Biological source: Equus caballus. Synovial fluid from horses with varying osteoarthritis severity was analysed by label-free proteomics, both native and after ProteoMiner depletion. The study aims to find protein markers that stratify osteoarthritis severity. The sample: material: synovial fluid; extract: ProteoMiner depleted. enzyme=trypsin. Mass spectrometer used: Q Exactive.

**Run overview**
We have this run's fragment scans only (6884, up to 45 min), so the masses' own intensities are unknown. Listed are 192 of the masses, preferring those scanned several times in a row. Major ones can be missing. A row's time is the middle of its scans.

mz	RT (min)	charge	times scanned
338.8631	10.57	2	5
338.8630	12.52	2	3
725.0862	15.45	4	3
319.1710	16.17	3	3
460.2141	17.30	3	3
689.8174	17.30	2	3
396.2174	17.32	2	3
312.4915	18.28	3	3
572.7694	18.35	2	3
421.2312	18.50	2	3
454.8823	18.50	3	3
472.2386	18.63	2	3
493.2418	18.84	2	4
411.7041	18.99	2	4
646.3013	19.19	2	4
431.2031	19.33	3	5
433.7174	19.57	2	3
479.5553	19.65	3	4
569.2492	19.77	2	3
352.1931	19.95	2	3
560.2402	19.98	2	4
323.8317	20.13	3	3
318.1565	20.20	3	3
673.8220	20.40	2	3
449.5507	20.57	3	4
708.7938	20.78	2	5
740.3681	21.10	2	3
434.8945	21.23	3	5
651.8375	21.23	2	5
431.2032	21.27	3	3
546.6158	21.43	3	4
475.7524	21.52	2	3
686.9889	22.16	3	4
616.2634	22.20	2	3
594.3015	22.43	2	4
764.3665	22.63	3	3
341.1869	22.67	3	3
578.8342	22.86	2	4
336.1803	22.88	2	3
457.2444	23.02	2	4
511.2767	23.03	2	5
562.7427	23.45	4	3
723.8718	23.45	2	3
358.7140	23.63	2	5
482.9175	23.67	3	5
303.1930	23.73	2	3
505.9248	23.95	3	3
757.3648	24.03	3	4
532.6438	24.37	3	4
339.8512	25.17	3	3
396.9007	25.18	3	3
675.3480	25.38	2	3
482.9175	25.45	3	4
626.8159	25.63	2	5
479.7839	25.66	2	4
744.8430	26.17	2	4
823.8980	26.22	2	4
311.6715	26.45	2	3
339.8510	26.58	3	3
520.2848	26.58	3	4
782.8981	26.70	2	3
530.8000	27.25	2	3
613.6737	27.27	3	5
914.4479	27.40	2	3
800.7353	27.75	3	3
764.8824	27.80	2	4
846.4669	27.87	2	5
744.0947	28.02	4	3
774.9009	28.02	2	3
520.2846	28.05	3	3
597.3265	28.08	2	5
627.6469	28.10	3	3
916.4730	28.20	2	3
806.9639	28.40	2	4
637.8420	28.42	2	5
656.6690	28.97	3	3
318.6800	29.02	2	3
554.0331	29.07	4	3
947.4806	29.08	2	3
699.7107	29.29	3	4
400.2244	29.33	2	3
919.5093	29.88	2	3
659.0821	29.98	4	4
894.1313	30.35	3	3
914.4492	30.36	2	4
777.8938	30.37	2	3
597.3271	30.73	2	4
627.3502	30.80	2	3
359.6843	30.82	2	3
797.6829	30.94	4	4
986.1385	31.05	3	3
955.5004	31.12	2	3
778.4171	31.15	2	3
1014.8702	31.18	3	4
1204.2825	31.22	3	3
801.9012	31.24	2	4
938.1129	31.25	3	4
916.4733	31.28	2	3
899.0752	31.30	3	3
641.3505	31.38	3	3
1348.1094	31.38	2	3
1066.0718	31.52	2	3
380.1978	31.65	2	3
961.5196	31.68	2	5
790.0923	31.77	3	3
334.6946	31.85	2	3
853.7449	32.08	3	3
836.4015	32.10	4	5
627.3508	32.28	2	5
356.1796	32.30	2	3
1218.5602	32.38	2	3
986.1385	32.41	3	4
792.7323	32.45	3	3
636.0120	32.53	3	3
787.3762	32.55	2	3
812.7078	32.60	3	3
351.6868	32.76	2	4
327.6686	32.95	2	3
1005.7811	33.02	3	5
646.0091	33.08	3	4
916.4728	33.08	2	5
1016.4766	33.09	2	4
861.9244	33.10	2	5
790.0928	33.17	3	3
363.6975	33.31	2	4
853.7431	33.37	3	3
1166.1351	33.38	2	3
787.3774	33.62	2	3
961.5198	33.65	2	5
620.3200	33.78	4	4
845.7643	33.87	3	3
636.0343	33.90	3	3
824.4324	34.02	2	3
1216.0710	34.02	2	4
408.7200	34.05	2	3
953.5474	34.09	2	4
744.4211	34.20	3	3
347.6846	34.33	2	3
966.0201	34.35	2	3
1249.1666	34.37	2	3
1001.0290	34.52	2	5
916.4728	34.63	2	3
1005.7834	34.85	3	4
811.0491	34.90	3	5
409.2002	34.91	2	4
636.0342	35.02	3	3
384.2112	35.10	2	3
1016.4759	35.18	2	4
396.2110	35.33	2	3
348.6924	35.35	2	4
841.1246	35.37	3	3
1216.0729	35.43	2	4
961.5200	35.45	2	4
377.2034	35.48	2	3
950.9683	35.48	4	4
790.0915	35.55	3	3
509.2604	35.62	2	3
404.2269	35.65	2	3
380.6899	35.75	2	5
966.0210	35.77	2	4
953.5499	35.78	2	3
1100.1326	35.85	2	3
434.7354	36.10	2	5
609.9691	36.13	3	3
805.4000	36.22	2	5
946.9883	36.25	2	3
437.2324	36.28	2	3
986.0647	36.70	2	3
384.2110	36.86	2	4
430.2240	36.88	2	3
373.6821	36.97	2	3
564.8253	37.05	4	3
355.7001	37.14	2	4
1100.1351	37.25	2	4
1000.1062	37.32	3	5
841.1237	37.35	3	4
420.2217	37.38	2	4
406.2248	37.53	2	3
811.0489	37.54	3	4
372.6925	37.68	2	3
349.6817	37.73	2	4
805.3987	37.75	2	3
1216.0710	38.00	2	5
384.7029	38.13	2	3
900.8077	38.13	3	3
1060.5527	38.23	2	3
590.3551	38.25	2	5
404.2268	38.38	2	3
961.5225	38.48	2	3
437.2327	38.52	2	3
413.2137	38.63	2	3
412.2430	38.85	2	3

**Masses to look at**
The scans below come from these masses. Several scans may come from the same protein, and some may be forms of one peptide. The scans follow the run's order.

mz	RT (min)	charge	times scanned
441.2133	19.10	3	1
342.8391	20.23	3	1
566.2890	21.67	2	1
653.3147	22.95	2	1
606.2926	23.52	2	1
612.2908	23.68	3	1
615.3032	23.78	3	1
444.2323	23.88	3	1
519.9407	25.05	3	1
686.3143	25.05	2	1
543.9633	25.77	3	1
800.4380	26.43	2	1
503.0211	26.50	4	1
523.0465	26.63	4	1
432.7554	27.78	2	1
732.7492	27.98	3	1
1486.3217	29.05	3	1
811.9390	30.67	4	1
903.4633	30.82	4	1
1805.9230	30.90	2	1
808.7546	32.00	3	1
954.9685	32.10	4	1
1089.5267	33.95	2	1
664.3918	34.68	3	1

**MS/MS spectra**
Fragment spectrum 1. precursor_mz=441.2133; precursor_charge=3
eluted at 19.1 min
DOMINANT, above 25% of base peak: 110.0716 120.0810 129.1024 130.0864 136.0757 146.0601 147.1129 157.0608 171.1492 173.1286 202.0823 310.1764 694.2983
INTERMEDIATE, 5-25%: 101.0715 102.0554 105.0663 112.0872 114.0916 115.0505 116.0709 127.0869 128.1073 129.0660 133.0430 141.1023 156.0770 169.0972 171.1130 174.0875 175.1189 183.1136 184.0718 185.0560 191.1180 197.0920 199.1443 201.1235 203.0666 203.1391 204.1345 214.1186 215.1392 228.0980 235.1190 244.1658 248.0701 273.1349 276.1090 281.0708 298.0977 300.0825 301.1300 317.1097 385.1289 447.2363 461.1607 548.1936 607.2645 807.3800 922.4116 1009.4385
Putative IDs: {"VVNSDLSC(+57.02)HYK": "99%"}
Interpreted peaks: Imm-H (110.0716) | y1-H2O (129.1024) | y1-NH3 (130.0864) | Imm-C(cam) (133.0430) | Imm-Y (136.0757) | y1 (147.1129) | a2 (171.1492) | internal LS-CO (173.1286) | internal NS-CO (174.0875) | internal LS-H2O (183.1136) | internal NS-H2O (184.0718) | internal SD-H2O (185.0560) | b2 (199.1443) | internal LS (201.1235) | internal NS (202.0823) | internal SD (203.0666) | internal VN (214.1186) | internal SC(+57.02) (248.0701) | internal HY-CO (273.1349) | internal C(+57.02)H (298.0977) | internal HY (301.1300) | y2 (310.1764) | internal NSD (317.1097) | internal SC(+57.02)H (385.1289) | y3 (447.2363) | internal C(+57.02)HY (461.1607) | internal SC(+57.02)HY (548.1936) | y4 (607.2645) | y5 (694.2983) | y6 (807.3800) | y7 (922.4116) | y8 (1009.4385)

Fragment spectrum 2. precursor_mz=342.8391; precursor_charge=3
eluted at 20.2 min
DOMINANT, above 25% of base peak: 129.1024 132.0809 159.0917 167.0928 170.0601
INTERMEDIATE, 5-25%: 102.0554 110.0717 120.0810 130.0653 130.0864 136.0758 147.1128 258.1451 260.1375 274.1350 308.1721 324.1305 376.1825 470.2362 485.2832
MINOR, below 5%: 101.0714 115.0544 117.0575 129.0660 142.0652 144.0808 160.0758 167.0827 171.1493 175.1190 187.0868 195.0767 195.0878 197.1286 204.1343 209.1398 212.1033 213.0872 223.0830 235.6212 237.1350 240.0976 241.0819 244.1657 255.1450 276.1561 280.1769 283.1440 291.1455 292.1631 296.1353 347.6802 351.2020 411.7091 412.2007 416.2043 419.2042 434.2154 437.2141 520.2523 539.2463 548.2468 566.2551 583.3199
Putative IDs: {"WQELH(+57.02)EK": "50%"}
Interpreted peaks: Imm-Q (101.0714) | Imm-E (102.0554) | Imm-H (110.0717) | y1-H2O (129.1024) | y1-NH3 (130.0864) | y1 (147.1128) | Imm-W (159.0917) | y3 2+ (235.6212) | y2-H2O (258.1451) | y2 (276.1561) | y4 2+ (292.1631) | y5-H2O 2+ (347.6802) | b5 2+ (376.1825) | y6-H2O 2+ (411.7091) | y6-NH3 2+ (412.2007) | internal ELH(+57.02)-H2O (419.2042) | internal ELH(+57.02) (437.2141) | y3 (470.2362) | internal ELH(+57.02)E (566.2551) | y4 (583.3199)

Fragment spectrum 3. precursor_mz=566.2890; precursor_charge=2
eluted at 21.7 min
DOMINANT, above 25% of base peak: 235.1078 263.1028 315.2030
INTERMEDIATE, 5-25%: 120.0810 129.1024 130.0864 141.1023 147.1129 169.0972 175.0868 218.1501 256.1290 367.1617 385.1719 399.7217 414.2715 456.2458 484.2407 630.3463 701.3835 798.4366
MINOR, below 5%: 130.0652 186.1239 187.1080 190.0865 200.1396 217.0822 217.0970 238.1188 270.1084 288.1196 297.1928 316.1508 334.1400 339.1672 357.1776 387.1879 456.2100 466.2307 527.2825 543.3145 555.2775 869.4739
Putative IDs: {"DFAPASEVPAK": "99%"}
Interpreted peaks: Imm-F (120.0810) | y1-H2O (129.1024) | y1-NH3 (130.0864) | internal AP-CO (141.1023) | y1 (147.1129) | internal AP (169.0972) | y2-H2O (200.1396) | internal SE (217.0822) | y2 (218.1501) | a2 (235.1078) | internal PAS-H2O (238.1188) | internal PAS (256.1290) | b2 (263.1028) | internal ASE-H2O (270.1084) | internal ASE (288.1196) | y3-H2O (297.1928) | y3 (315.2030) | internal SEV (316.1508) | b3 (334.1400) | internal PASE (385.1719) | internal ASEV (387.1879) | y8 2+ (399.7217) | y4 (414.2715) | internal PASEV (484.2407) | y5 (543.3145) | y6 (630.3463) | y7 (701.3835) | y8 (798.4366) | y9 (869.4739)

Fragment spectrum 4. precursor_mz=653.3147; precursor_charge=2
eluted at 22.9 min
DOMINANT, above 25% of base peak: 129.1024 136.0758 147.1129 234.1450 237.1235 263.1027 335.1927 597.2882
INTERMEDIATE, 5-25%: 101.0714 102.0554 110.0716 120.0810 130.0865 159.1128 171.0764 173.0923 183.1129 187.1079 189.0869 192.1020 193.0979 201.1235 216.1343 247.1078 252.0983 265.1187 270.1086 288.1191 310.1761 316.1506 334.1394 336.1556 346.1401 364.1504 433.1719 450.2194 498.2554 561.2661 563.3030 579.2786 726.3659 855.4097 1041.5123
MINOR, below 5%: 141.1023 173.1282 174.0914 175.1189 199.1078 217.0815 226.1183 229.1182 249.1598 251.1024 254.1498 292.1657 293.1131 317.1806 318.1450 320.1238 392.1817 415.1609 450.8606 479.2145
Putative IDs: {"TYSVEYLDTSK": "99%"}
Interpreted peaks: Imm-E (102.0554) | y1-H2O (129.1024) | y1-NH3 (130.0865) | Imm-Y (136.0758) | y1 (147.1129) | internal SV-CO (159.1128) | internal TS-H2O (171.0764) | internal SV (187.1079) | internal TS (189.0869) | internal VE-CO (201.1235) | y2-H2O (216.1343) | internal DT (217.0815) | internal VE (229.1182) | y2 (234.1450) | a2 (237.1235) | b2-H2O (247.1078) | internal YS (251.1024) | b2 (265.1187) | internal EY (293.1131) | internal SVE (316.1506) | y3-H2O (317.1806) | b3-H2O (334.1394) | y3 (335.1927) | internal VEY (392.1817) | y4 (450.2194) | internal YSVE (479.2145) | y5 (563.3030) | y6 (726.3659) | y7 (855.4097) | y9 (1041.5123)

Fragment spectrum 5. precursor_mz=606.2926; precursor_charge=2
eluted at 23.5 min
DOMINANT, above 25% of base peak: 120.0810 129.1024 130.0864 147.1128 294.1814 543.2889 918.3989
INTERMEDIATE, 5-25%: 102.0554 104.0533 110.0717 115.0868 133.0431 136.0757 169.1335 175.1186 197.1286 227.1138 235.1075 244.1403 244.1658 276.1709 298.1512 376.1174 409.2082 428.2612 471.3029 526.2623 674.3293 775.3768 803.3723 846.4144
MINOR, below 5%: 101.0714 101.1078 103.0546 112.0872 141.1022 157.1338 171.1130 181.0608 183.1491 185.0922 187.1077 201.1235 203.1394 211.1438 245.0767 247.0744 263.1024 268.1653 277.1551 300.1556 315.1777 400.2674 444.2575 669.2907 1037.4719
Putative IDs: {"SRALDMEDFK": "99%"}
Interpreted peaks: Imm-K (101.1078) | Imm-E (102.0554) | Imm-M (104.0533) | Imm-R-NH3 (112.0872) | Imm-F (120.0810) | y1-H2O (129.1024) | y1-NH3 (130.0864) | y1 (147.1128) | b2-NH3 (227.1138) | internal DF-CO (235.1075) | b2 (244.1403) | internal ED (245.0767) | internal DM (247.0744) | internal DF (263.1024) | y2-H2O (276.1709) | y2-NH3 (277.1551) | y2 (294.1814) | b3-NH3 (298.1512) | internal ALD (300.1556) | b3 (315.1777) | internal DME (376.1174) | a4 (400.2674) | y3 (409.2082) | b4 (428.2612) | b5-NH3 (526.2623) | b5 (543.2889) | y5 (669.2907) | b6 (674.3293) | a7 (775.3768) | b7 (803.3723) | b8 (918.3989)

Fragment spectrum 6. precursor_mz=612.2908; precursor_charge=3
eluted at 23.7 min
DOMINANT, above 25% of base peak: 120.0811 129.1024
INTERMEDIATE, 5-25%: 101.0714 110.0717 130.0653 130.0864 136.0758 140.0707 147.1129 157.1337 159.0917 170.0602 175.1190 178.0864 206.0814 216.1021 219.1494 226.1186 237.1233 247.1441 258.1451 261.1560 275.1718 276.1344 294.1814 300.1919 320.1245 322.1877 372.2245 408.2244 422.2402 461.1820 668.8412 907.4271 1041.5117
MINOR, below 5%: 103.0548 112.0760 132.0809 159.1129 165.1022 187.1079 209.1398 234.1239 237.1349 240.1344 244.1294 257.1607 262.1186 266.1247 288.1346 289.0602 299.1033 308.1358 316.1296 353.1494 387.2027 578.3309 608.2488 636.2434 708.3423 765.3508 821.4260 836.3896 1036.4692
Putative IDs: {"VFTC(+47.98)HVEHQQGVFQK": "85%"}
Interpreted peaks: Imm-Q (101.0714) | Imm-H (110.0717) | Imm-F (120.0811) | y1-H2O (129.1024) | y1-NH3 (130.0864) | y1 (147.1129) | a2 (219.1494) | b2 (247.1441) | y2-H2O (257.1607) | y2-NH3 (258.1451) | y4 2+ (261.1560) | y2 (275.1718) | y3 (422.2402) | y5 (578.3309) | a5 (608.2488) | b5 (636.2434) | y11 2+ (668.8412)

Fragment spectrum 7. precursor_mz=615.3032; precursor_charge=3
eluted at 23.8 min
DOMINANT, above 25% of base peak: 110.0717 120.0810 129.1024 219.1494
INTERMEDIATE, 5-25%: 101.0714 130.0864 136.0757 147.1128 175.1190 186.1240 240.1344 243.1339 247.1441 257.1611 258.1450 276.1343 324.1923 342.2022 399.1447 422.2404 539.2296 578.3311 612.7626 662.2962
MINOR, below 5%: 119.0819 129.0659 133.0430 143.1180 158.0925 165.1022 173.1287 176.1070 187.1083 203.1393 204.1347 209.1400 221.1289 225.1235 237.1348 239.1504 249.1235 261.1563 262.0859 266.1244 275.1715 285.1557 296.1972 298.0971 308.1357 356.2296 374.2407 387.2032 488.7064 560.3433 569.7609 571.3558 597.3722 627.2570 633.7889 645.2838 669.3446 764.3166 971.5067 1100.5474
Compared with scan 6, this peptide measures about 9.04 Da heavier. Recurring here: that scan's b2, y1, y2, y3, y4 2+ and y5. Shifted by that mass: that scan's b5 to 645.2838.
Putative IDs: {"VFTC(+57.02)HVEHQQGVFQK": "99%"}
Interpreted peaks: Imm-Q (101.0714) | Imm-H (110.0717) | Imm-F (120.0810) | y1-H2O (129.1024) | y1-NH3 (130.0864) | Imm-C(cam) (133.0430) | y1 (147.1128) | internal HV-CO (209.1400) | a2 (219.1494) | internal FT-CO (221.1289) | internal HV (237.1348) | b2 (247.1441) | internal FT (249.1235) | y2-H2O (257.1611) | y2-NH3 (258.1450) | y4 2+ (261.1563) | internal TC(+57.02) (262.0859) | internal HQ (266.1244) | y2 (275.1715) | internal FQ (276.1343) | internal QGV (285.1557) | internal C(+57.02)H (298.0971) | internal TC(+57.02)H (399.1447) | y3 (422.2404) | b9 2+ (569.7609) | y5 (578.3311) | b10 2+ (633.7889) | b5 (645.2838) | b11 2+ (662.2962) | y8 (971.5067) | y9 (1100.5474)

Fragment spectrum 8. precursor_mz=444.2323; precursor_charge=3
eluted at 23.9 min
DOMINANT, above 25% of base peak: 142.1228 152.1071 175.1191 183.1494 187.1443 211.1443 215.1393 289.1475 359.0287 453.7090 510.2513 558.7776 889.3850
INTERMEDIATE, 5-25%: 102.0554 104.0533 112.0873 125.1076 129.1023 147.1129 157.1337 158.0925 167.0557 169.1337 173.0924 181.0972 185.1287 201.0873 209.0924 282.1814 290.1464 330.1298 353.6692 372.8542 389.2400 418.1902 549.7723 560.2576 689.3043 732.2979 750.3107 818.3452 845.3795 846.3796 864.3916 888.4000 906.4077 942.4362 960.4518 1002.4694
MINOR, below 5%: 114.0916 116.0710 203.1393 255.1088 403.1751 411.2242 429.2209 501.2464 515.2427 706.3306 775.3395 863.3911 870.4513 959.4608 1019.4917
Putative IDs: {"LTPLAEEMRDR": "99%"}
Interpreted peaks: Imm-E (102.0554) | Imm-M (104.0533) | Imm-R-NH3 (112.0873) | internal LA-CO (157.1337) | y1-NH3 (158.0925) | internal AE-CO (173.0924) | y1 (175.1191) | internal PL-CO (183.1494) | internal LA (185.1287) | a2 (187.1443) | internal AE (201.0873) | internal PL (211.1443) | b2 (215.1393) | internal PLA (282.1814) | y4 2+ (289.1475) | y2 (290.1464) | internal AEE (330.1298) | y5 2+ (353.6692) | y9 3+ (372.8542) | internal MRD (403.1751) | internal PLAE (411.2242) | y6 2+ (418.1902) | y3-NH3 (429.2209) | y7 2+ (453.7090) | y8-H2O 2+ (501.2464) | y8 2+ (510.2513) | y9-H2O 2+ (549.7723) | y9 2+ (558.7776) | y4-NH3 (560.2576) | y5-NH3 (689.3043) | y5 (706.3306) | y6-NH3 (818.3452) | y7-H2O (888.4000) | y7-NH3 (889.3850) | y7 (906.4077) | y8-NH3 (1002.4694) | y8 (1019.4917)

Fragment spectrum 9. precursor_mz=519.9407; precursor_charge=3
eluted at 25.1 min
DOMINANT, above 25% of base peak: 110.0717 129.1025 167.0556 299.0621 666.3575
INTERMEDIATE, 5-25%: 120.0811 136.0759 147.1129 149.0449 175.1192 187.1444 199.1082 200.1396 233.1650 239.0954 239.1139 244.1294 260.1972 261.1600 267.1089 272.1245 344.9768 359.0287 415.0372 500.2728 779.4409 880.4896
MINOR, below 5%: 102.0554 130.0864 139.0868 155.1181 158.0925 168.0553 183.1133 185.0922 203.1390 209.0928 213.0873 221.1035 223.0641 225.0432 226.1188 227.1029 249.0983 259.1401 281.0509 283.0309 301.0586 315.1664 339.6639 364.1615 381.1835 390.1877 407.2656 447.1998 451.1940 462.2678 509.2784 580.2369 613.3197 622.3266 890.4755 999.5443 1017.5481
Putative IDs: {"AKDPEHTLFGSVTR": "99%"}
Interpreted peaks: Imm-E (102.0554) | Imm-H (110.0717) | Imm-F (120.0811) | y1-NH3 (158.0925) | y1 (175.1192) | b2-NH3 (183.1133) | b2 (200.1396) | internal GSV-H2O (226.1188) | internal GSV (244.1294) | y2-NH3 (259.1401) | b3 (315.1664) | b6 2+ (339.6639) | internal PEH (364.1615) | b7-H2O 2+ (381.1835) | b7 2+ (390.1877) | y4 (462.2678) | y9-H2O 2+ (500.2728) | y9 2+ (509.2784) | y11-H2O 2+ (613.3197) | y11 2+ (622.3266) | y6 (666.3575) | y7 (779.4409) | y8 (880.4896) | y9-H2O (999.5443) | y9 (1017.5481)

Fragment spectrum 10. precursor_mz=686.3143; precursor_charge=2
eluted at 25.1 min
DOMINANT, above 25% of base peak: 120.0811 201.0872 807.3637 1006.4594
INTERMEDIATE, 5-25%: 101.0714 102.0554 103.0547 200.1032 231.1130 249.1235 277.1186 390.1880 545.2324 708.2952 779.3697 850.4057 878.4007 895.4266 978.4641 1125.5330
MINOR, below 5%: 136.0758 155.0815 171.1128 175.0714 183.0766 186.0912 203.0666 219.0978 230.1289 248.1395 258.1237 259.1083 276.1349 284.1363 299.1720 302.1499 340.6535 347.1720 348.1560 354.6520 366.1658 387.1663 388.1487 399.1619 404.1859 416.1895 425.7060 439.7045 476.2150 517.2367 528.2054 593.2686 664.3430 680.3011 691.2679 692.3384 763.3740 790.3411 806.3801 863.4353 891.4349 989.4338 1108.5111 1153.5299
Putative IDs: {"DSGREYVAQFEA": "99%"}
Interpreted peaks: Imm-Q (101.0714) | Imm-E (102.0554) | Imm-F (120.0811) | Imm-Y (136.0758) | internal VA (171.1128) | a2 (175.0714) | internal AQ (200.1032) | y2-H2O (201.0872) | b2 (203.0666) | y2 (219.0978) | internal QF-CO (248.1395) | internal FE-CO (249.1235) | internal FE-H2O (259.1083) | internal QF (276.1349) | internal FE (277.1186) | internal VAQ (299.1720) | internal AQF (347.1720) | y3-H2O (348.1560) | b6 2+ (354.6520) | y3 (366.1658) | b4-NH3 (399.1619) | b7 2+ (404.1859) | b4 (416.1895) | b8 2+ (439.7045) | y4-H2O (476.2150) | a5 (517.2367) | b5-NH3 (528.2054) | b5 (545.2324) | a6 (680.3011) | b6-NH3 (691.2679) | b6 (708.2952) | a7 (779.3697) | b7-NH3 (790.3411) | b7 (807.3637) | a8 (850.4057) | b8 (878.4007) | a9 (978.4641) | b9-NH3 (989.4338) | b9 (1006.4594) | a10 (1125.5330) | b10 (1153.5299)

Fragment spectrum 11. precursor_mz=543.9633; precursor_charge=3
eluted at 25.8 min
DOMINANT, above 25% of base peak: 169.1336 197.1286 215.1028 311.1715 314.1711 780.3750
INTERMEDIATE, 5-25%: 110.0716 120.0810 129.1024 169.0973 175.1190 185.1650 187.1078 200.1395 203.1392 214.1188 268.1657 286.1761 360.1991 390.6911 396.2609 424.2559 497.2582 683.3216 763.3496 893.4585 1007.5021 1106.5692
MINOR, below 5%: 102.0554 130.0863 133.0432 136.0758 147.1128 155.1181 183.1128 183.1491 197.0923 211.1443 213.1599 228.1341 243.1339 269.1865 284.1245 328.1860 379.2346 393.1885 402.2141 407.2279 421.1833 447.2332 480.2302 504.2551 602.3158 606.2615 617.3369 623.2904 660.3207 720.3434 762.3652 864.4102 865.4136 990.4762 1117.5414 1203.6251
Putative IDs: {"VDVLPVNLPGEHGQR": "99%"}
Interpreted peaks: Imm-E (102.0554) | Imm-H (110.0716) | internal PV-CO (169.1336) | y1 (175.1190) | internal LP-CO (183.1491) | internal VL-CO (185.1650) | a2 (187.1078) | b2-H2O (197.0923) | internal PV (197.1286) | internal NL-CO (200.1395) | internal LP (211.1443) | internal VL (213.1599) | internal VN (214.1188) | b2 (215.1028) | internal NL (228.1341) | internal LPG (268.1657) | internal PGE (284.1245) | a3 (286.1761) | internal PVN (311.1715) | b3 (314.1711) | internal DVL (328.1860) | y3 (360.1991) | y7 2+ (390.6911) | internal PGEH (421.1833) | internal LPVN (424.2559) | y8 2+ (447.2332) | y4-NH3 (480.2302) | y4 (497.2582) | y9 2+ (504.2551) | y11 2+ (602.3158) | internal PGEHGQ (606.2615) | y6 (683.3216) | y7-H2O (762.3652) | y7-NH3 (763.3496) | y7 (780.3750) | y8 (893.4585) | y9-NH3 (990.4762) | y9 (1007.5021) | y10 (1106.5692) | y11 (1203.6251)

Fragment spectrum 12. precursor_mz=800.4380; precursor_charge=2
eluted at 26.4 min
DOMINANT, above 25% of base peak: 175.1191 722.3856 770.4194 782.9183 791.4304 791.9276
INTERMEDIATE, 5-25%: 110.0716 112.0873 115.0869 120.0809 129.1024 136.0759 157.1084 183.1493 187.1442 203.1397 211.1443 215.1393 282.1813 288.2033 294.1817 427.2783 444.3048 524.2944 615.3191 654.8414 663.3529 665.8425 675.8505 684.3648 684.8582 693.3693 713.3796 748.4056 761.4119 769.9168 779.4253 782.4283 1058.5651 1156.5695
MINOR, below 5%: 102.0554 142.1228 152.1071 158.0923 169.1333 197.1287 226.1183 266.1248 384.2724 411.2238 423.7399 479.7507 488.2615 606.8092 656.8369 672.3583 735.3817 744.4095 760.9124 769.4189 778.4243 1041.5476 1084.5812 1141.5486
Against scan 8, this peptide measures about 269.19 Da heavier. The peaks in common include scan 8's b2 and y1. Moved by the same mass, divided by the ion's charge: that scan's y4 2+ to 423.7399 (y6 2+ here), y5 2+ to 488.2615 (y7 2+ here), y9 2+ to 693.3693 (y11 2+ here).
Putative IDs: {"LTPLAEEMRDRLR": "98%"}
Interpreted peaks: Imm-E (102.0554) | Imm-R-NH3 (112.0873) | y1-H2O (157.1084) | y1-NH3 (158.0923) | y1 (175.1191) | internal PL-CO (183.1493) | a2 (187.1442) | b2-H2O (197.1287) | internal PL (211.1443) | b2 (215.1393) | internal PLA (282.1813) | y2 (288.2033) | b3-H2O (294.1817) | internal PLAE (411.2238) | y6 2+ (423.7399) | y3-NH3 (427.2783) | y3 (444.3048) | y7-NH3 2+ (479.7507) | y7 2+ (488.2615) | b11 2+ (656.8369) | y11-H2O 2+ (684.3648) | y11-NH3 2+ (684.8582) | y11 2+ (693.3693) | b12 2+ (713.3796) | y12-NH3 2+ (735.3817) | precursor-H2O 2+ (791.4304) | precursor-NH3 2+ (791.9276) | b9 (1041.5476) | b10 (1156.5695)

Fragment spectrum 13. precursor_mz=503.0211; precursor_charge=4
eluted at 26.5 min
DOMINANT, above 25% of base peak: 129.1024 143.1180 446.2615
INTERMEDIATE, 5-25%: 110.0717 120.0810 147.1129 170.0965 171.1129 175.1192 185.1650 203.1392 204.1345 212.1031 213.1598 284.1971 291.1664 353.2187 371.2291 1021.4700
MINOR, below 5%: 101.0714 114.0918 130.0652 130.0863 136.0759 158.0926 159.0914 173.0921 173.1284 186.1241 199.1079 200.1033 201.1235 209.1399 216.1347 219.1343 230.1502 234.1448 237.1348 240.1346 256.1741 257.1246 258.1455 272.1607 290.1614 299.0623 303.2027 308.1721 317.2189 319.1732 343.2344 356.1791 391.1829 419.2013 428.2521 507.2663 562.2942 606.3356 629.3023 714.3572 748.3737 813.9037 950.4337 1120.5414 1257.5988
Putative IDs: {"AVLVAQGLHVASDWDSRGK": "99%"}
Interpreted peaks: Imm-Q (101.0714) | Imm-H (110.0717) | y1-H2O (129.1024) | y1-NH3 (130.0863) | a2 (143.1180) | y1 (147.1129) | Imm-W (159.0914) | b2 (171.1129) | y2-H2O (186.1241) | y2 (204.1345) | internal VAS-H2O (240.1346) | internal AQG (257.1246) | internal VAS (258.1455) | b3 (284.1971) | internal GLH (308.1721) | y5 (562.2942) | y11 2+ (629.3023) | y13 2+ (714.3572) | y6 (748.3737) | y15 2+ (813.9037) | y8 (950.4337) | y9 (1021.4700) | y10 (1120.5414) | y11 (1257.5988)

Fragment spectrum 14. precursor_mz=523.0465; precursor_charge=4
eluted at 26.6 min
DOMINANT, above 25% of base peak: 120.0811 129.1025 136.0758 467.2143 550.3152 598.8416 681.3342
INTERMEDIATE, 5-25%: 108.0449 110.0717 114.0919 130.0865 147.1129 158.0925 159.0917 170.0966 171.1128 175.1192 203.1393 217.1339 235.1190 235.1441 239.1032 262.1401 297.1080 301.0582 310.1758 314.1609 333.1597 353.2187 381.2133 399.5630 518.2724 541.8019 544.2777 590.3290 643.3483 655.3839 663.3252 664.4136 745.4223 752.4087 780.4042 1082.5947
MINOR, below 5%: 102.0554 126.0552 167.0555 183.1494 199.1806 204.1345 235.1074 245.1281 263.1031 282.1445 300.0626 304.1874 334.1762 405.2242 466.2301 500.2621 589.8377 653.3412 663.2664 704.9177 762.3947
Putative IDs: {"HPPSVYVLPPTREQLSLR": "90%"}
Interpreted peaks: Imm-E (102.0554) | Imm-H (110.0717) | Imm-Y (136.0758) | y1-NH3 (158.0925) | y1 (175.1192) | b2 (235.1190) | internal PPS (282.1445) | b3-H2O (314.1609) | internal PPSV (381.2133) | y10 3+ (399.5630) | b5-H2O (500.2621) | b5 (518.2724) | y9-NH3 2+ (541.8019) | internal PPSVY (544.2777) | y9 2+ (550.3152) | y10-H2O 2+ (589.8377) | y10-NH3 2+ (590.3290) | y10 2+ (598.8416) | internal PPSVYV (643.3483) | a6 (653.3412) | y11 2+ (655.3839) | b6-H2O (663.3252) | b6 (681.3342) | y12 2+ (704.9177) | y6 (745.4223) | a7 (752.4087) | b7-H2O (762.3947) | b7 (780.4042) | y9-NH3 (1082.5947)

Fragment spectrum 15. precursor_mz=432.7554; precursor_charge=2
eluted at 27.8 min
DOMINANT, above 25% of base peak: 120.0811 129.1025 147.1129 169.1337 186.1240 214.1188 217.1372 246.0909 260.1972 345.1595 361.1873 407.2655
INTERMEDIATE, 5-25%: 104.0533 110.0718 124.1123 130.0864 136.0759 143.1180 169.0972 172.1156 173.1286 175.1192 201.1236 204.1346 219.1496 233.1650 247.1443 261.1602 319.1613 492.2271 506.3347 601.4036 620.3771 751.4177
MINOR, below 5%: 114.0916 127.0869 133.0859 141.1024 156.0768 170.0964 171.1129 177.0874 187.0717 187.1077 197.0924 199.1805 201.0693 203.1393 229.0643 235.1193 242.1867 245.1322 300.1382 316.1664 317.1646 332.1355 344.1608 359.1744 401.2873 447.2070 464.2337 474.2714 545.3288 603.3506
Putative IDs: {"LMNVFLK": "50%", "IMNVFLK": "50%"}
Interpreted peaks, assuming the first: Imm-M (104.0533) | Imm-F (120.0811) | y1-H2O (129.1025) | y1-NH3 (130.0864) | y1 (147.1129) | a2 (217.1372) | y2-H2O (242.1867) | b2 (245.1322) | y2 (260.1972) | internal MNV (345.1595) | b3 (359.1744) | internal NVF (361.1873) | y3 (407.2655) | internal NVFL (474.2714) | internal MNVF (492.2271) | y4 (506.3347) | y5-NH3 (603.3506) | y5 (620.3771) | y6 (751.4177)

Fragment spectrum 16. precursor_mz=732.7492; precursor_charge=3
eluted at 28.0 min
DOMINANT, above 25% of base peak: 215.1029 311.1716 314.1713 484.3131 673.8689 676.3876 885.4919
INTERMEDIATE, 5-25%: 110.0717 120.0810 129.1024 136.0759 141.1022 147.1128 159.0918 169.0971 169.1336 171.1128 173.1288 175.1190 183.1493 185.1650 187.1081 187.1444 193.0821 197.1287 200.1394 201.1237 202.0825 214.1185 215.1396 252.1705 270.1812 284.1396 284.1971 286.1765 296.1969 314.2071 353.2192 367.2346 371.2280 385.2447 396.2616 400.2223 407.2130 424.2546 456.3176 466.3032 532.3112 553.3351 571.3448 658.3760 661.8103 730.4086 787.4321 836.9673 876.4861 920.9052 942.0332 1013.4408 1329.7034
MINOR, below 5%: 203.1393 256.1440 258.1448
Relative to scan 11, the neutral mass is about 566.36 Da heavier. Shared peaks include that scan's b2, b3 and y1. Shifted by that mass, divided by the ion's charge: that scan's y7 2+ to 673.8689 (y12 2+ here), y8 2+ to 730.4086 (y13 2+ here), y9 2+ to 787.4321 (y14 2+ here), y11 2+ to 885.4919 (y16 2+ here).
Putative IDs: {"VDVLPVNLPGEHGQRLPISR": "90%"}
Interpreted peaks: Imm-H (110.0717) | y1 (175.1190) | a2 (187.1081) | b2 (215.1029) | a3 (286.1765) | internal PVN (311.1716) | b3 (314.1713) | internal LPVN (424.2546) | y9 2+ (532.3112) | y12 2+ (673.8689) | y13 2+ (730.4086) | y14 2+ (787.4321) | y15 2+ (836.9673) | y16-H2O 2+ (876.4861) | y16 2+ (885.4919) | y17 2+ (942.0332) | y12-NH3 (1329.7034)

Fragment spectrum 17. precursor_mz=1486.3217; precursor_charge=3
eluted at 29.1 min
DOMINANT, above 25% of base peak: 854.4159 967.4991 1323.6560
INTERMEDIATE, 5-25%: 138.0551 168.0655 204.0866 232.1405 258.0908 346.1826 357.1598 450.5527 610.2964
Putative IDs: {"QM(+15.99)LC(+57.02)TC(+57.02)LGNGVSC(+57.02)QETAVTQTYGGNSNGEPC(+57.02)VLPFTYNGR": "60%"}
Interpreted peaks: y2 (232.1405) | b2-H2O (258.0908) | y3 (346.1826) | internal PC(+57.02)V (357.1598) | y5 (610.2964) | y7 (854.4159) | y8 (967.4991) | y11 (1323.6560)

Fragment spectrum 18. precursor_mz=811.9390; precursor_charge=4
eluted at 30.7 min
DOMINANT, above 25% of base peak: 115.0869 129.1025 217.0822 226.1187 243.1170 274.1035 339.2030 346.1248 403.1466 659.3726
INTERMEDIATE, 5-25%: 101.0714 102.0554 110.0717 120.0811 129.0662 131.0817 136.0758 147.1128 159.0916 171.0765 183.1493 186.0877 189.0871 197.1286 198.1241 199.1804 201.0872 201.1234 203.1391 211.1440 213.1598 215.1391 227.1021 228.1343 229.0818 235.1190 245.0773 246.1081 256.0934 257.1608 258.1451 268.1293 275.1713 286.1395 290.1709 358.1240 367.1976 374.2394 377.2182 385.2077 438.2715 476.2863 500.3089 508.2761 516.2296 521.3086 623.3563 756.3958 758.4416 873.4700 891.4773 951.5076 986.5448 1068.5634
Putative IDs: {"(+57.02)-TDELPQLVTLPHPNLHGPEILDVPSTVQK": "35%"}
Interpreted peaks: Imm-Q (101.0714) | Imm-E (102.0554) | Imm-H (110.0717) | y1-H2O (129.1025) | a1 (131.0817) | y1 (147.1128) | a2 (246.1081) | b2-H2O (256.0934) | y2-H2O (257.1608) | y2-NH3 (258.1451) | internal PST-H2O (268.1293) | b2 (274.1035) | y2 (275.1713) | internal PST (286.1395) | internal LPQ (339.2030) | y3 (374.2394) | internal VPST (385.2077) | b3 (403.1466) | internal PQLV (438.2715) | b4 (516.2296) | y6 (659.3726) | y7 (758.4416) | y8 (873.4700) | y9 (986.5448)

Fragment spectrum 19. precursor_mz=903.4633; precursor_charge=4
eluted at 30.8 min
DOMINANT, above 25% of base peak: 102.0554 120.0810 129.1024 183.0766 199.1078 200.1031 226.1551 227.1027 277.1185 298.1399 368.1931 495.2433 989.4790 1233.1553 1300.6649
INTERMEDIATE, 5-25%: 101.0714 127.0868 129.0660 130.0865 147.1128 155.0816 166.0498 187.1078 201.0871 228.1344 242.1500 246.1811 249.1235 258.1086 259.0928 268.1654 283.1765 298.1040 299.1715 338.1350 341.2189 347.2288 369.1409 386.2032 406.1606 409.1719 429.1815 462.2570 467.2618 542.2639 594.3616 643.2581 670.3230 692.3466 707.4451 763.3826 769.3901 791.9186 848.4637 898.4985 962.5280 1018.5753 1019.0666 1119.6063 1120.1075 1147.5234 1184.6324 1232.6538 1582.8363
Putative IDs: {"AQVSVFEEGAEPEAMLQVLGPKPTLPEATEDTVK": "90%"}
Interpreted peaks: Imm-Q (101.0714) | Imm-E (102.0554) | Imm-F (120.0810) | internal GP-CO (127.0868) | internal GA (129.0660) | y1-H2O (129.1024) | y1-NH3 (130.0865) | y1 (147.1128) | internal GP (155.0816) | b2-NH3 (183.0766) | internal VS (187.1078) | internal PT (199.1078) | b2 (200.1031) | internal AE (201.0871) | internal PK (226.1551) | internal EP (227.1027) | internal QV (228.1344) | internal LQ (242.1500) | y2 (246.1811) | internal FE-CO (249.1235) | internal EGA (258.1086) | internal EE (259.0928) | internal LGP (268.1654) | internal FE (277.1185) | internal GPK (283.1765) | internal AEP (298.1399) | b3 (299.1715) | internal LQV (341.2189) | y3 (347.2288) | b4-H2O (368.1931) | b4 (386.2032) | internal FEE (406.1606) | internal PEAM (429.1815) | y4 (462.2570) | b5-H2O (467.2618) | y9 2+ (495.2433) | internal PEAML (542.2639) | internal PEATED (643.2581) | internal PEAMLQ (670.3230) | y6 (692.3466) | y7 (763.3826) | y15 2+ (791.9186) | y16 2+ (848.4637) | y9 (989.4790) | y19 2+ (1018.5753) | y21 2+ (1119.6063) | y21 2+ isotope (1120.1075) | b11 (1147.5234) | y23 2+ (1232.6538) | y23 2+ isotope (1233.1553) | y12 (1300.6649) | y15 (1582.8363)

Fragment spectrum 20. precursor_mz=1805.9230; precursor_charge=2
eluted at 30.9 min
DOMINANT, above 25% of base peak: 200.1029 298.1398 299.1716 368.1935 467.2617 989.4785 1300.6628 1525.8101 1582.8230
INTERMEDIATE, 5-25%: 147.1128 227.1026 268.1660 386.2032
Same neutral mass as scan 19, in a different charge state and at about the same time. Recurring here: that scan's b2, b3, b4, y1, y9, y12 and y15.
Putative IDs: {"AQVSVFEEGAEPEAMLQVLGPKPTLPEATEDTVK": "60%"}
Interpreted peaks: y1 (147.1128) | b2 (200.1029) | internal EP (227.1026) | internal LGP (268.1660) | internal AEP (298.1398) | b3 (299.1716) | b4-H2O (368.1935) | b4 (386.2032) | b5-H2O (467.2617) | y9 (989.4785) | y12 (1300.6628) | y14 (1525.8101) | y15 (1582.8230)

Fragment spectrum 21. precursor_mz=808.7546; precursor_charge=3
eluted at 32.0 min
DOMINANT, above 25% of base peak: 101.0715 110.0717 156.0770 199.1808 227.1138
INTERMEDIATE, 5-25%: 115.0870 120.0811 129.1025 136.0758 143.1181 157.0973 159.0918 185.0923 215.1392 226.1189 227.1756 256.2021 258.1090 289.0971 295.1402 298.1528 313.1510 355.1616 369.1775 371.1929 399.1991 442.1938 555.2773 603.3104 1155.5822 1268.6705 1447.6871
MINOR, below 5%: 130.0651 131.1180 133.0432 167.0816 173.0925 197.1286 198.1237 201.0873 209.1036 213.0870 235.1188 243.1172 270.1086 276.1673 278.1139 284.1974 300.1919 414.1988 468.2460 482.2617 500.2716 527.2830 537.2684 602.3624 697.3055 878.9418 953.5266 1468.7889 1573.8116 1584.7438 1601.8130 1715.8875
Putative IDs: {"SPQELLC(+57.02)GASLISDRWVLTAAH": "99%"}
Interpreted peaks: Imm-Q (101.0715) | Imm-H (110.0717) | Imm-C(cam) (133.0432) | y1 (156.0770) | a2 (157.0973) | Imm-W (159.0918) | b2-H2O (167.0816) | internal TA (173.0925) | b2 (185.0923) | internal LT-H2O (197.1286) | internal PQ-CO (198.1237) | internal LL-CO (199.1808) | y2-H2O (209.1036) | internal LT (215.1392) | internal PQ (226.1189) | y2 (227.1138) | internal LL (227.1756) | internal QE (258.1090) | internal C(+57.02)GA (289.0971) | b3-H2O (295.1402) | y3 (298.1528) | b3 (313.1510) | internal PQE (355.1616) | internal QEL (371.1929) | y4 (399.1991) | a4 (414.1988) | b4 (442.1938) | internal PQEL (468.2460) | a5 (527.2830) | b5-H2O (537.2684) | b5 (555.2773) | y16 2+ (878.9418) | y8 (953.5266) | y10 (1155.5822) | y11 (1268.6705) | y13 (1468.7889)

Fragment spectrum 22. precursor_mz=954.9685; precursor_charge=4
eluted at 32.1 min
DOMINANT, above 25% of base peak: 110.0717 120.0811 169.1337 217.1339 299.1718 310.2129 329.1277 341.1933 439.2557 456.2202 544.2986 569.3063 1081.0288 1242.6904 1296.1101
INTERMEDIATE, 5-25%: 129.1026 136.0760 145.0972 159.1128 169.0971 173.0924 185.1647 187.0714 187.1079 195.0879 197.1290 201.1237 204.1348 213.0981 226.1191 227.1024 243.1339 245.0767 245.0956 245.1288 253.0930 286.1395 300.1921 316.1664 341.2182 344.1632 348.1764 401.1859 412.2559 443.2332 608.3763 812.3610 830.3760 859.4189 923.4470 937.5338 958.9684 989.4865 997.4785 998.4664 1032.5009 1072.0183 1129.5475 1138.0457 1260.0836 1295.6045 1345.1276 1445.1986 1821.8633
Putative IDs: {"VSNGAGPM(+15.99)VVSLVADENPFAQGALRSEDC(+57.02)FILDHGK": "90%"}
Interpreted peaks: Imm-H (110.0717) | Imm-F (120.0811) | y1-H2O (129.1026) | a2 (159.1128) | b2-H2O (169.0971) | internal AD (187.0714) | b2 (187.1079) | internal HG (195.0879) | internal SL (201.1237) | y2 (204.1348) | internal PF-CO (217.1339) | internal AGP (226.1191) | internal DE (245.0767) | internal PM(+15.99) (245.0956) | internal PF (245.1288) | internal DH (253.0930) | internal VAD (286.1395) | internal VSL (300.1921) | internal PFA (316.1664) | y3 (341.1933) | internal PM(+15.99)V (344.1632) | internal GPM(+15.99)V (401.1859) | internal PM(+15.99)VV (443.2332) | y4 (456.2202) | y5 (569.3063) | b9-NH3 (812.3610) | y15 2+ (859.4189) | y16 2+ (923.4470) | y17 2+ (958.9684) | y8 (989.4865) | b11-H2O (997.4785) | b11-NH3 (998.4664) | y18 2+ (1032.5009) | y19-H2O 2+ (1072.0183) | y19 2+ (1081.0288) | y20 2+ (1138.0457) | y22 2+ (1260.0836) | y23 2+ (1295.6045) | y23 2+ isotope (1296.1101) | y24 2+ (1345.1276) | y26 2+ (1445.1986)

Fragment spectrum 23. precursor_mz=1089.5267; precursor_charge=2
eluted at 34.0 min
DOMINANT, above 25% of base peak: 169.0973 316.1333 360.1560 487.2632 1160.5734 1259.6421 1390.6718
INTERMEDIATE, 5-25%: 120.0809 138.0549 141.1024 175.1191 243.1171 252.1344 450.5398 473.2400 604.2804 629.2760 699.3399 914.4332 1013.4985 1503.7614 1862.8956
Putative IDs: {"PAM(+15.99)PFDLMVFVTNPDGSPAR": "90%", "P(+15.99)AMPFDLMVFVTNPDGSPAR": "5%"}
Interpreted peaks, assuming the first: Imm-F (120.0809) | a2 (141.1024) | b2 (169.0973) | y1 (175.1191) | b3-CH4SO (252.1344) | b3 (316.1333) | internal PFD (360.1560) | internal PFDL (473.2400) | y5 (487.2632) | internal PFDLM (604.2804) | y7 (699.3399) | y9 (914.4332) | y10 (1013.4985) | y11 (1160.5734) | y12 (1259.6421) | y13 (1390.6718) | y14 (1503.7614) | y17 (1862.8956)

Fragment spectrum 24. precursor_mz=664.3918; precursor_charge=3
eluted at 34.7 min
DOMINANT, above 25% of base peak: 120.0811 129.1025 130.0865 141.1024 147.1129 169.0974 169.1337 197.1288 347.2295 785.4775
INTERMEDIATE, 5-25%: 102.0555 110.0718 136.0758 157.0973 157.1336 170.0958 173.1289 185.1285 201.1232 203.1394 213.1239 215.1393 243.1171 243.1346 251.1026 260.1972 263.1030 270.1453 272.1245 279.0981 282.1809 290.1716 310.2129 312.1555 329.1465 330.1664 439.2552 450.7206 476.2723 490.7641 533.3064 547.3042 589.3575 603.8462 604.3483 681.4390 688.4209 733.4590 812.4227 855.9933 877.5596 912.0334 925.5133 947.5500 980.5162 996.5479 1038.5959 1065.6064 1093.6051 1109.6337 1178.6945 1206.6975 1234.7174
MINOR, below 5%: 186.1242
Putative IDs: {"PALEDLRQGLLPVLESLK": "99%"}
Interpreted peaks: Imm-E (102.0555) | y1-H2O (129.1025) | y1-NH3 (130.0865) | a2 (141.1024) | y1 (147.1129) | internal AL-CO (157.1336) | b2 (169.0974) | internal PV-CO (169.1337) | internal SL-CO (173.1289) | internal AL (185.1285) | internal PV (197.1288) | internal SL (201.1232) | internal LE-CO (215.1393) | internal LE (243.1346) | y2 (260.1972) | b3 (282.1809) | internal LPV (310.2129) | internal LES-H2O (312.1555) | internal LES (330.1664) | y3 (347.2295) | internal PVLE (439.2552) | y4 (476.2723) | b9 2+ (490.7641) | b10 2+ (547.3042) | y5 (589.3575) | b11 2+ (603.8462) | b11 2+ isotope (604.3483) | y6 (688.4209) | y13 2+ (733.4590) | y7 (785.4775) | y16 2+ (912.0334) | y17 2+ (947.5500) | b9 (980.5162) | a10 (1065.6064) | b10 (1093.6051)

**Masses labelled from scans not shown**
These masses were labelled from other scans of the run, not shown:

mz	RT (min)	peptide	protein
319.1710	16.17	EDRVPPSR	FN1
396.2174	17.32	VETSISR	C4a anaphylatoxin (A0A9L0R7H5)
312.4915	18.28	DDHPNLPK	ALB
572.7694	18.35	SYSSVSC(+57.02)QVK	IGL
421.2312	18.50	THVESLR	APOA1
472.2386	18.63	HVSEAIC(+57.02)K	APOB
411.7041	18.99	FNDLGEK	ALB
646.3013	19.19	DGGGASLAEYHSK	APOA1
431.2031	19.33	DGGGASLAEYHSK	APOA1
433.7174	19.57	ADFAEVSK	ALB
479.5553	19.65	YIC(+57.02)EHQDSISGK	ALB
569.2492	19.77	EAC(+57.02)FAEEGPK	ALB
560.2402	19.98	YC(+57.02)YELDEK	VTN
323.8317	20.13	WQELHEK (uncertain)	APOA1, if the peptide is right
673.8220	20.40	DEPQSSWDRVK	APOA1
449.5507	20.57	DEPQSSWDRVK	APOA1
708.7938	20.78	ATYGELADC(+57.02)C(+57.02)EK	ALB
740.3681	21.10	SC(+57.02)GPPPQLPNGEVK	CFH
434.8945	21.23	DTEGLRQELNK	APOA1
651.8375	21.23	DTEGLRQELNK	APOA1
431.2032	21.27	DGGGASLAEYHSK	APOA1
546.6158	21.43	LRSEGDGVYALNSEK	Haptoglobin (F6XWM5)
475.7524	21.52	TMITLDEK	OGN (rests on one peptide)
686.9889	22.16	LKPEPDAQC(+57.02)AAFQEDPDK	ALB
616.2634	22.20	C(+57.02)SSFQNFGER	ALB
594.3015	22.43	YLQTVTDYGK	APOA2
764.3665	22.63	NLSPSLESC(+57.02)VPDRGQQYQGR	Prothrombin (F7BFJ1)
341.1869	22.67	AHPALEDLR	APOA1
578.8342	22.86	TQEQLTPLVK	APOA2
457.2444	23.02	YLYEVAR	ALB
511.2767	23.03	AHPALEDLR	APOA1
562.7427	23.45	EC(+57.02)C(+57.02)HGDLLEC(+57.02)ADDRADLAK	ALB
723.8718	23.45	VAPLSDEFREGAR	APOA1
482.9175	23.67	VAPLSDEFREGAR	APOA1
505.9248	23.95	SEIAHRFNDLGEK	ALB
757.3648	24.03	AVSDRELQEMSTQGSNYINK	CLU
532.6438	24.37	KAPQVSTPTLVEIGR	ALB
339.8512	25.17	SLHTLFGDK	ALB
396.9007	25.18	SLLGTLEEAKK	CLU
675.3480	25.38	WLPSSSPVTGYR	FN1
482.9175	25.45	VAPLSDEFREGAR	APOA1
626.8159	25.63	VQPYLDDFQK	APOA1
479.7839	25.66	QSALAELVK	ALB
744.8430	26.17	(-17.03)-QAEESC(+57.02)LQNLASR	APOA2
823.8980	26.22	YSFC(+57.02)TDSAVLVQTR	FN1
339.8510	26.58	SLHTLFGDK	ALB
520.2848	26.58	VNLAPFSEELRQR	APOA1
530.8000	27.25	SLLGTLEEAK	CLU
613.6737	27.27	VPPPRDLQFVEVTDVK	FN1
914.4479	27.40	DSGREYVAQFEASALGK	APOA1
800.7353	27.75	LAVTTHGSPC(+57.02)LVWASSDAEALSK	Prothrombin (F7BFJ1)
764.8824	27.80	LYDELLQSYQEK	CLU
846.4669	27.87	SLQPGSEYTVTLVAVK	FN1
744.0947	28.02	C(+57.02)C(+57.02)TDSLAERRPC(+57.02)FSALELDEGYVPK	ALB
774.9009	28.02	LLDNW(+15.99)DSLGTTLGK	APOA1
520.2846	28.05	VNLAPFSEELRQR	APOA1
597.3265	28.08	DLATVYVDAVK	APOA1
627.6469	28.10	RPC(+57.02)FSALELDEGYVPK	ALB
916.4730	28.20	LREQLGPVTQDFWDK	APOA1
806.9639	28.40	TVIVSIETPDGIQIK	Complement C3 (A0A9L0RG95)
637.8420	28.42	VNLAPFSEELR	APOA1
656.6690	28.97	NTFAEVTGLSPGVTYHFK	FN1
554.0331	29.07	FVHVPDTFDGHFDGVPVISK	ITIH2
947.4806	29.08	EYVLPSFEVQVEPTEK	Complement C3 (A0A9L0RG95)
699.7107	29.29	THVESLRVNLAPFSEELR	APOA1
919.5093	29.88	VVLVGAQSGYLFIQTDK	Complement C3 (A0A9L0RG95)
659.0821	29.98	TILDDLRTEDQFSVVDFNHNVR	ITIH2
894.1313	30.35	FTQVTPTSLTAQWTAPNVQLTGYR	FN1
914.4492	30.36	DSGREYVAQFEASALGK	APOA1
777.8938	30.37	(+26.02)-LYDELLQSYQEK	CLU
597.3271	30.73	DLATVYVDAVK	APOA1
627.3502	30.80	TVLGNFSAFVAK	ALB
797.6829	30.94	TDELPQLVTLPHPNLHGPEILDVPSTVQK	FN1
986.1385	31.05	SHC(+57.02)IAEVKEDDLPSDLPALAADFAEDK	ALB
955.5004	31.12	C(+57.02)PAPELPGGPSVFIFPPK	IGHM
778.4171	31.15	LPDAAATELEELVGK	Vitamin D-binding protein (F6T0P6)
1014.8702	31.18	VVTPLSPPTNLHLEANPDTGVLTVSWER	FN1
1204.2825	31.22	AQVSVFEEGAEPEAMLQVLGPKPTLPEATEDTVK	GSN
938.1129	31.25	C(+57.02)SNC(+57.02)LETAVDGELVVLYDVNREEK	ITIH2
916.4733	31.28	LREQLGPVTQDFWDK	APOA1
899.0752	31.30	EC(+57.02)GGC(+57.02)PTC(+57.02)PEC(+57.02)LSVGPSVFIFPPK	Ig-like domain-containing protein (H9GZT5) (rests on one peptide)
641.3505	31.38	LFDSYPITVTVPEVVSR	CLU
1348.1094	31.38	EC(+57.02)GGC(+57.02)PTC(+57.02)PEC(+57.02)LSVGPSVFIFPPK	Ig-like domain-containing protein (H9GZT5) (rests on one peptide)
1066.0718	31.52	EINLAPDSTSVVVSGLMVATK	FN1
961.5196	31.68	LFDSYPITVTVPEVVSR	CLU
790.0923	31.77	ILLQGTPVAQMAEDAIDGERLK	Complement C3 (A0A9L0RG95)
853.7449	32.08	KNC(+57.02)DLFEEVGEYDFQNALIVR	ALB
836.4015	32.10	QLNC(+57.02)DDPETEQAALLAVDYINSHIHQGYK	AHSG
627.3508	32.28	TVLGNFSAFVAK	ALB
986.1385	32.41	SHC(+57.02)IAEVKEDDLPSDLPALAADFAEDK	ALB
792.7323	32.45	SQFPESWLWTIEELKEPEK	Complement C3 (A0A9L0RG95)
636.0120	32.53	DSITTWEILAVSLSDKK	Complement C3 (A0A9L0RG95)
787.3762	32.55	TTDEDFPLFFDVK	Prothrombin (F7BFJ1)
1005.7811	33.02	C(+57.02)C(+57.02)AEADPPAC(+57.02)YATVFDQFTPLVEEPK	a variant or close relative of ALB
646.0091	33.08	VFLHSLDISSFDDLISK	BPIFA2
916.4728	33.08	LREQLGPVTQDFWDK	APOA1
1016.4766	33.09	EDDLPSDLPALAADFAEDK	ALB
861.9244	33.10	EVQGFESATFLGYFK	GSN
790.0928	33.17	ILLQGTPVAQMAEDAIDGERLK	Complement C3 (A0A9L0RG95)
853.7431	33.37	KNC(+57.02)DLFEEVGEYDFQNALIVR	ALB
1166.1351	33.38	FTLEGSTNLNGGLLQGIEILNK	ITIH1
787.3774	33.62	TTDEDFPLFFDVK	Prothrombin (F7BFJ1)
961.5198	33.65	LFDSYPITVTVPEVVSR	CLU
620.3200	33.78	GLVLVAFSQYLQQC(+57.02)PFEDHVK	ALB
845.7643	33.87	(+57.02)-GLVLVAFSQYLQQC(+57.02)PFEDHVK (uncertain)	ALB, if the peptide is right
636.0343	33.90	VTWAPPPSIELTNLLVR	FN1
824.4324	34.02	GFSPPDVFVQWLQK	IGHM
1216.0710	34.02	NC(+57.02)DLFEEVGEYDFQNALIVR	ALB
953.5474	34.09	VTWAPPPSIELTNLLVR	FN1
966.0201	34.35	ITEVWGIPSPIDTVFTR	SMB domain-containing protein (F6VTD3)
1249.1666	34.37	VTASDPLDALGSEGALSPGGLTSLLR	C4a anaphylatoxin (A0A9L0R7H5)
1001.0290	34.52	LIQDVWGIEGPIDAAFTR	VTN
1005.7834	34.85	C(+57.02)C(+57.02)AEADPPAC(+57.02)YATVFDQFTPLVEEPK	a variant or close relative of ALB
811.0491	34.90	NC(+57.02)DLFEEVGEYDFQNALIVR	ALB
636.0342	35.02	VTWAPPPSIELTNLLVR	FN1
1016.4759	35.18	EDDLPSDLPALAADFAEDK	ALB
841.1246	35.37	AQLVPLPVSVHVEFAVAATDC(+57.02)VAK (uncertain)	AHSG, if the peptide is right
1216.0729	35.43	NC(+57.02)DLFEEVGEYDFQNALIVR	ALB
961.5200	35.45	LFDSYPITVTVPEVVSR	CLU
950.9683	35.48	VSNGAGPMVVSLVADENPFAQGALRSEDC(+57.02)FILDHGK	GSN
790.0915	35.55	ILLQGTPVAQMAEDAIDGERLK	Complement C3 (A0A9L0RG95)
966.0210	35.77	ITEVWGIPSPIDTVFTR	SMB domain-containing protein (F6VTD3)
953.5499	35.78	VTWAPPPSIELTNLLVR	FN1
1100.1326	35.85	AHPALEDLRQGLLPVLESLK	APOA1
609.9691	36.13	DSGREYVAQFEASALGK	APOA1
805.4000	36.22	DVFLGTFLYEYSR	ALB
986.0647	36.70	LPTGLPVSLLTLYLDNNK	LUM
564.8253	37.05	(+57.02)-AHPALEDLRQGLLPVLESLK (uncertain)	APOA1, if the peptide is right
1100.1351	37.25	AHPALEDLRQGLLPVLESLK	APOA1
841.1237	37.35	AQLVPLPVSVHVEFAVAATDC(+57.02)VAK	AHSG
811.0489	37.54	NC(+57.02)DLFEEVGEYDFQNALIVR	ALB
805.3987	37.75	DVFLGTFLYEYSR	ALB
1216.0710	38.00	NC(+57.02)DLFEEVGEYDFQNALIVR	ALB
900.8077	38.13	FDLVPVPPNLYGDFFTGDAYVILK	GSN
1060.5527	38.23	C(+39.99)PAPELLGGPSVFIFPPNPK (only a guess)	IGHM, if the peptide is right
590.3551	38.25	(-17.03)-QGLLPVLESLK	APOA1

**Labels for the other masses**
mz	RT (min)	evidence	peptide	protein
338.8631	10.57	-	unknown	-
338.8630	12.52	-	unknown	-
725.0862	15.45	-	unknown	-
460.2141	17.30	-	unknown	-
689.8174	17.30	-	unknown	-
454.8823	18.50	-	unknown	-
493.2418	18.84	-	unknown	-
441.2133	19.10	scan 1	VVNSDLSC(+57.02)HYK	Precursor peptide (Q28390)
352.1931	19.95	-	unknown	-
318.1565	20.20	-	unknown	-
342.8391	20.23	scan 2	WQELH(+57.02)EK (only a guess)	APOA1, if the peptide is right
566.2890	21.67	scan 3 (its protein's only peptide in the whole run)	DFAPASEVPAK	Uncharacterized protein (A0A9L0SX36) (rests on one peptide)
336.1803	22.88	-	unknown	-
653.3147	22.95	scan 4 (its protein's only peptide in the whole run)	TYSVEYLDTSK	LCAT (rests on one peptide)
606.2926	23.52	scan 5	SRALDMEDFK	ITIH2
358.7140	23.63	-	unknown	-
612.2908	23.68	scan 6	VFTC(+47.98)HVEHQQGVFQK	IGHM
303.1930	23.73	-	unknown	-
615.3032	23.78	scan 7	VFTC(+57.02)HVEHQQGVFQK	IGHM
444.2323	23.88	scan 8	LTPLAEEMRDR	APOA1
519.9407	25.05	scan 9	AKDPEHTLFGSVTR	C1S
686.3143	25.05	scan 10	DSGREYVAQFEA	APOA1
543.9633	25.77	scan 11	VDVLPVNLPGEHGQR	FN1
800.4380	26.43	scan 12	LTPLAEEMRDRLR	APOA1
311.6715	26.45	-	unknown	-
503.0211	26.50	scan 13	AVLVAQGLHVASDWDSRGK	SPP1
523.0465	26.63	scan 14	HPPSVYVLPPTREQLSLR	IGHM
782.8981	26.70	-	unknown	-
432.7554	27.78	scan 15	LMNVFLK (I or L uncertain)	Complement C3 (A0A9L0RG95)
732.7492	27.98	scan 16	VDVLPVNLPGEHGQRLPISR	FN1
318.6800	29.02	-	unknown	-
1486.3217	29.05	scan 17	QM(+15.99)LC(+57.02)TC(+57.02)LGNGVSC(+57.02)QETAVTQTYGGNSNGEPC(+57.02)VLPFTYNGR (uncertain)	FN1, if the peptide is right
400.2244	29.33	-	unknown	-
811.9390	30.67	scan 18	(+57.02)-TDELPQLVTLPHPNLHGPEILDVPSTVQK (only a guess)	FN1, if the peptide is right
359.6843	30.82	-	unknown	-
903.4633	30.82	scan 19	AQVSVFEEGAEPEAMLQVLGPKPTLPEATEDTVK	GSN
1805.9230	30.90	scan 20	AQVSVFEEGAEPEAMLQVLGPKPTLPEATEDTVK (uncertain)	GSN, if the peptide is right
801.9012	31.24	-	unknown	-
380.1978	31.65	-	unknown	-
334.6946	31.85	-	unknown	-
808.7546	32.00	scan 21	SPQELLC(+57.02)GASLISDRWVLTAAH	Prothrombin (F7BFJ1)
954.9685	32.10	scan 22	VSNGAGPM(+15.99)VVSLVADENPFAQGALRSEDC(+57.02)FILDHGK	GSN
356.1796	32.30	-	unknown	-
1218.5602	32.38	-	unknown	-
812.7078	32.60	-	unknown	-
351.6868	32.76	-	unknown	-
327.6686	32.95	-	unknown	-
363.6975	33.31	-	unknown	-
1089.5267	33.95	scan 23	PAM(+15.99)PFDLMVFVTNPDGSPAR (site uncertain)	Complement C3 (A0A9L0RG95)
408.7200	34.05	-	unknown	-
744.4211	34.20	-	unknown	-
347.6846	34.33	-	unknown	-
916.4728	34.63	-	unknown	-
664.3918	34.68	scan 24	PALEDLRQGLLPVLESLK	APOA1
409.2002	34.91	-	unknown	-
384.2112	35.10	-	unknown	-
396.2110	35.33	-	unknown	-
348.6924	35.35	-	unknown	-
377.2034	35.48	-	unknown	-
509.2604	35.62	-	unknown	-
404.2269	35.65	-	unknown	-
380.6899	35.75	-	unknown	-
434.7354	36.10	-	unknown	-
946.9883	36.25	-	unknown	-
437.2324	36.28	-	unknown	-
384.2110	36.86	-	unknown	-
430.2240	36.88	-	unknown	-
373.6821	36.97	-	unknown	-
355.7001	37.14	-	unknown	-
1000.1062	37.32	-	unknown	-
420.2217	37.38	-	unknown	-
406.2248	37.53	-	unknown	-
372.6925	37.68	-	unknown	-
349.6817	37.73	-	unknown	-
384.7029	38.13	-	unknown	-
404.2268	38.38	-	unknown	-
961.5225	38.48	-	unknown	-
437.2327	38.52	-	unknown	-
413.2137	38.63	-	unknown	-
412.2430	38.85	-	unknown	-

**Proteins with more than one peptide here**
- Scans 6, 7 and 14: 2 peptides of Ig mu chain C region (IGHM, A0A3Q2H908). These scans cover residues 321-335 and 454-471 of its 601 residues.
- Scans 8, 10, 12 and 24: 4 peptides of Apolipoprotein A-I (APOA1, A0A9L0RR06). These scans cover residues 47-58, 149-161 and 217-234 of its 251 residues. Scan 2 may belong here too.
- Scans 11 and 16: 2 peptides of Fibronectin (FN1, Q28377). These scans cover residues 939-958 of its 2477 residues. Scans 17 and 18 may belong here too.
- Scans 15 and 23: 2 peptides of Complement C3 (C3, A0A9L0RG95). These scans cover residues 439-458 and 863-869 of its 1736 residues.
- Scans 19 and 22: 2 peptides of Gelsolin (GSN, Q28372). These scans cover residues 205-238 and 252-287 of its 731 residues. Scan 20 may belong here too.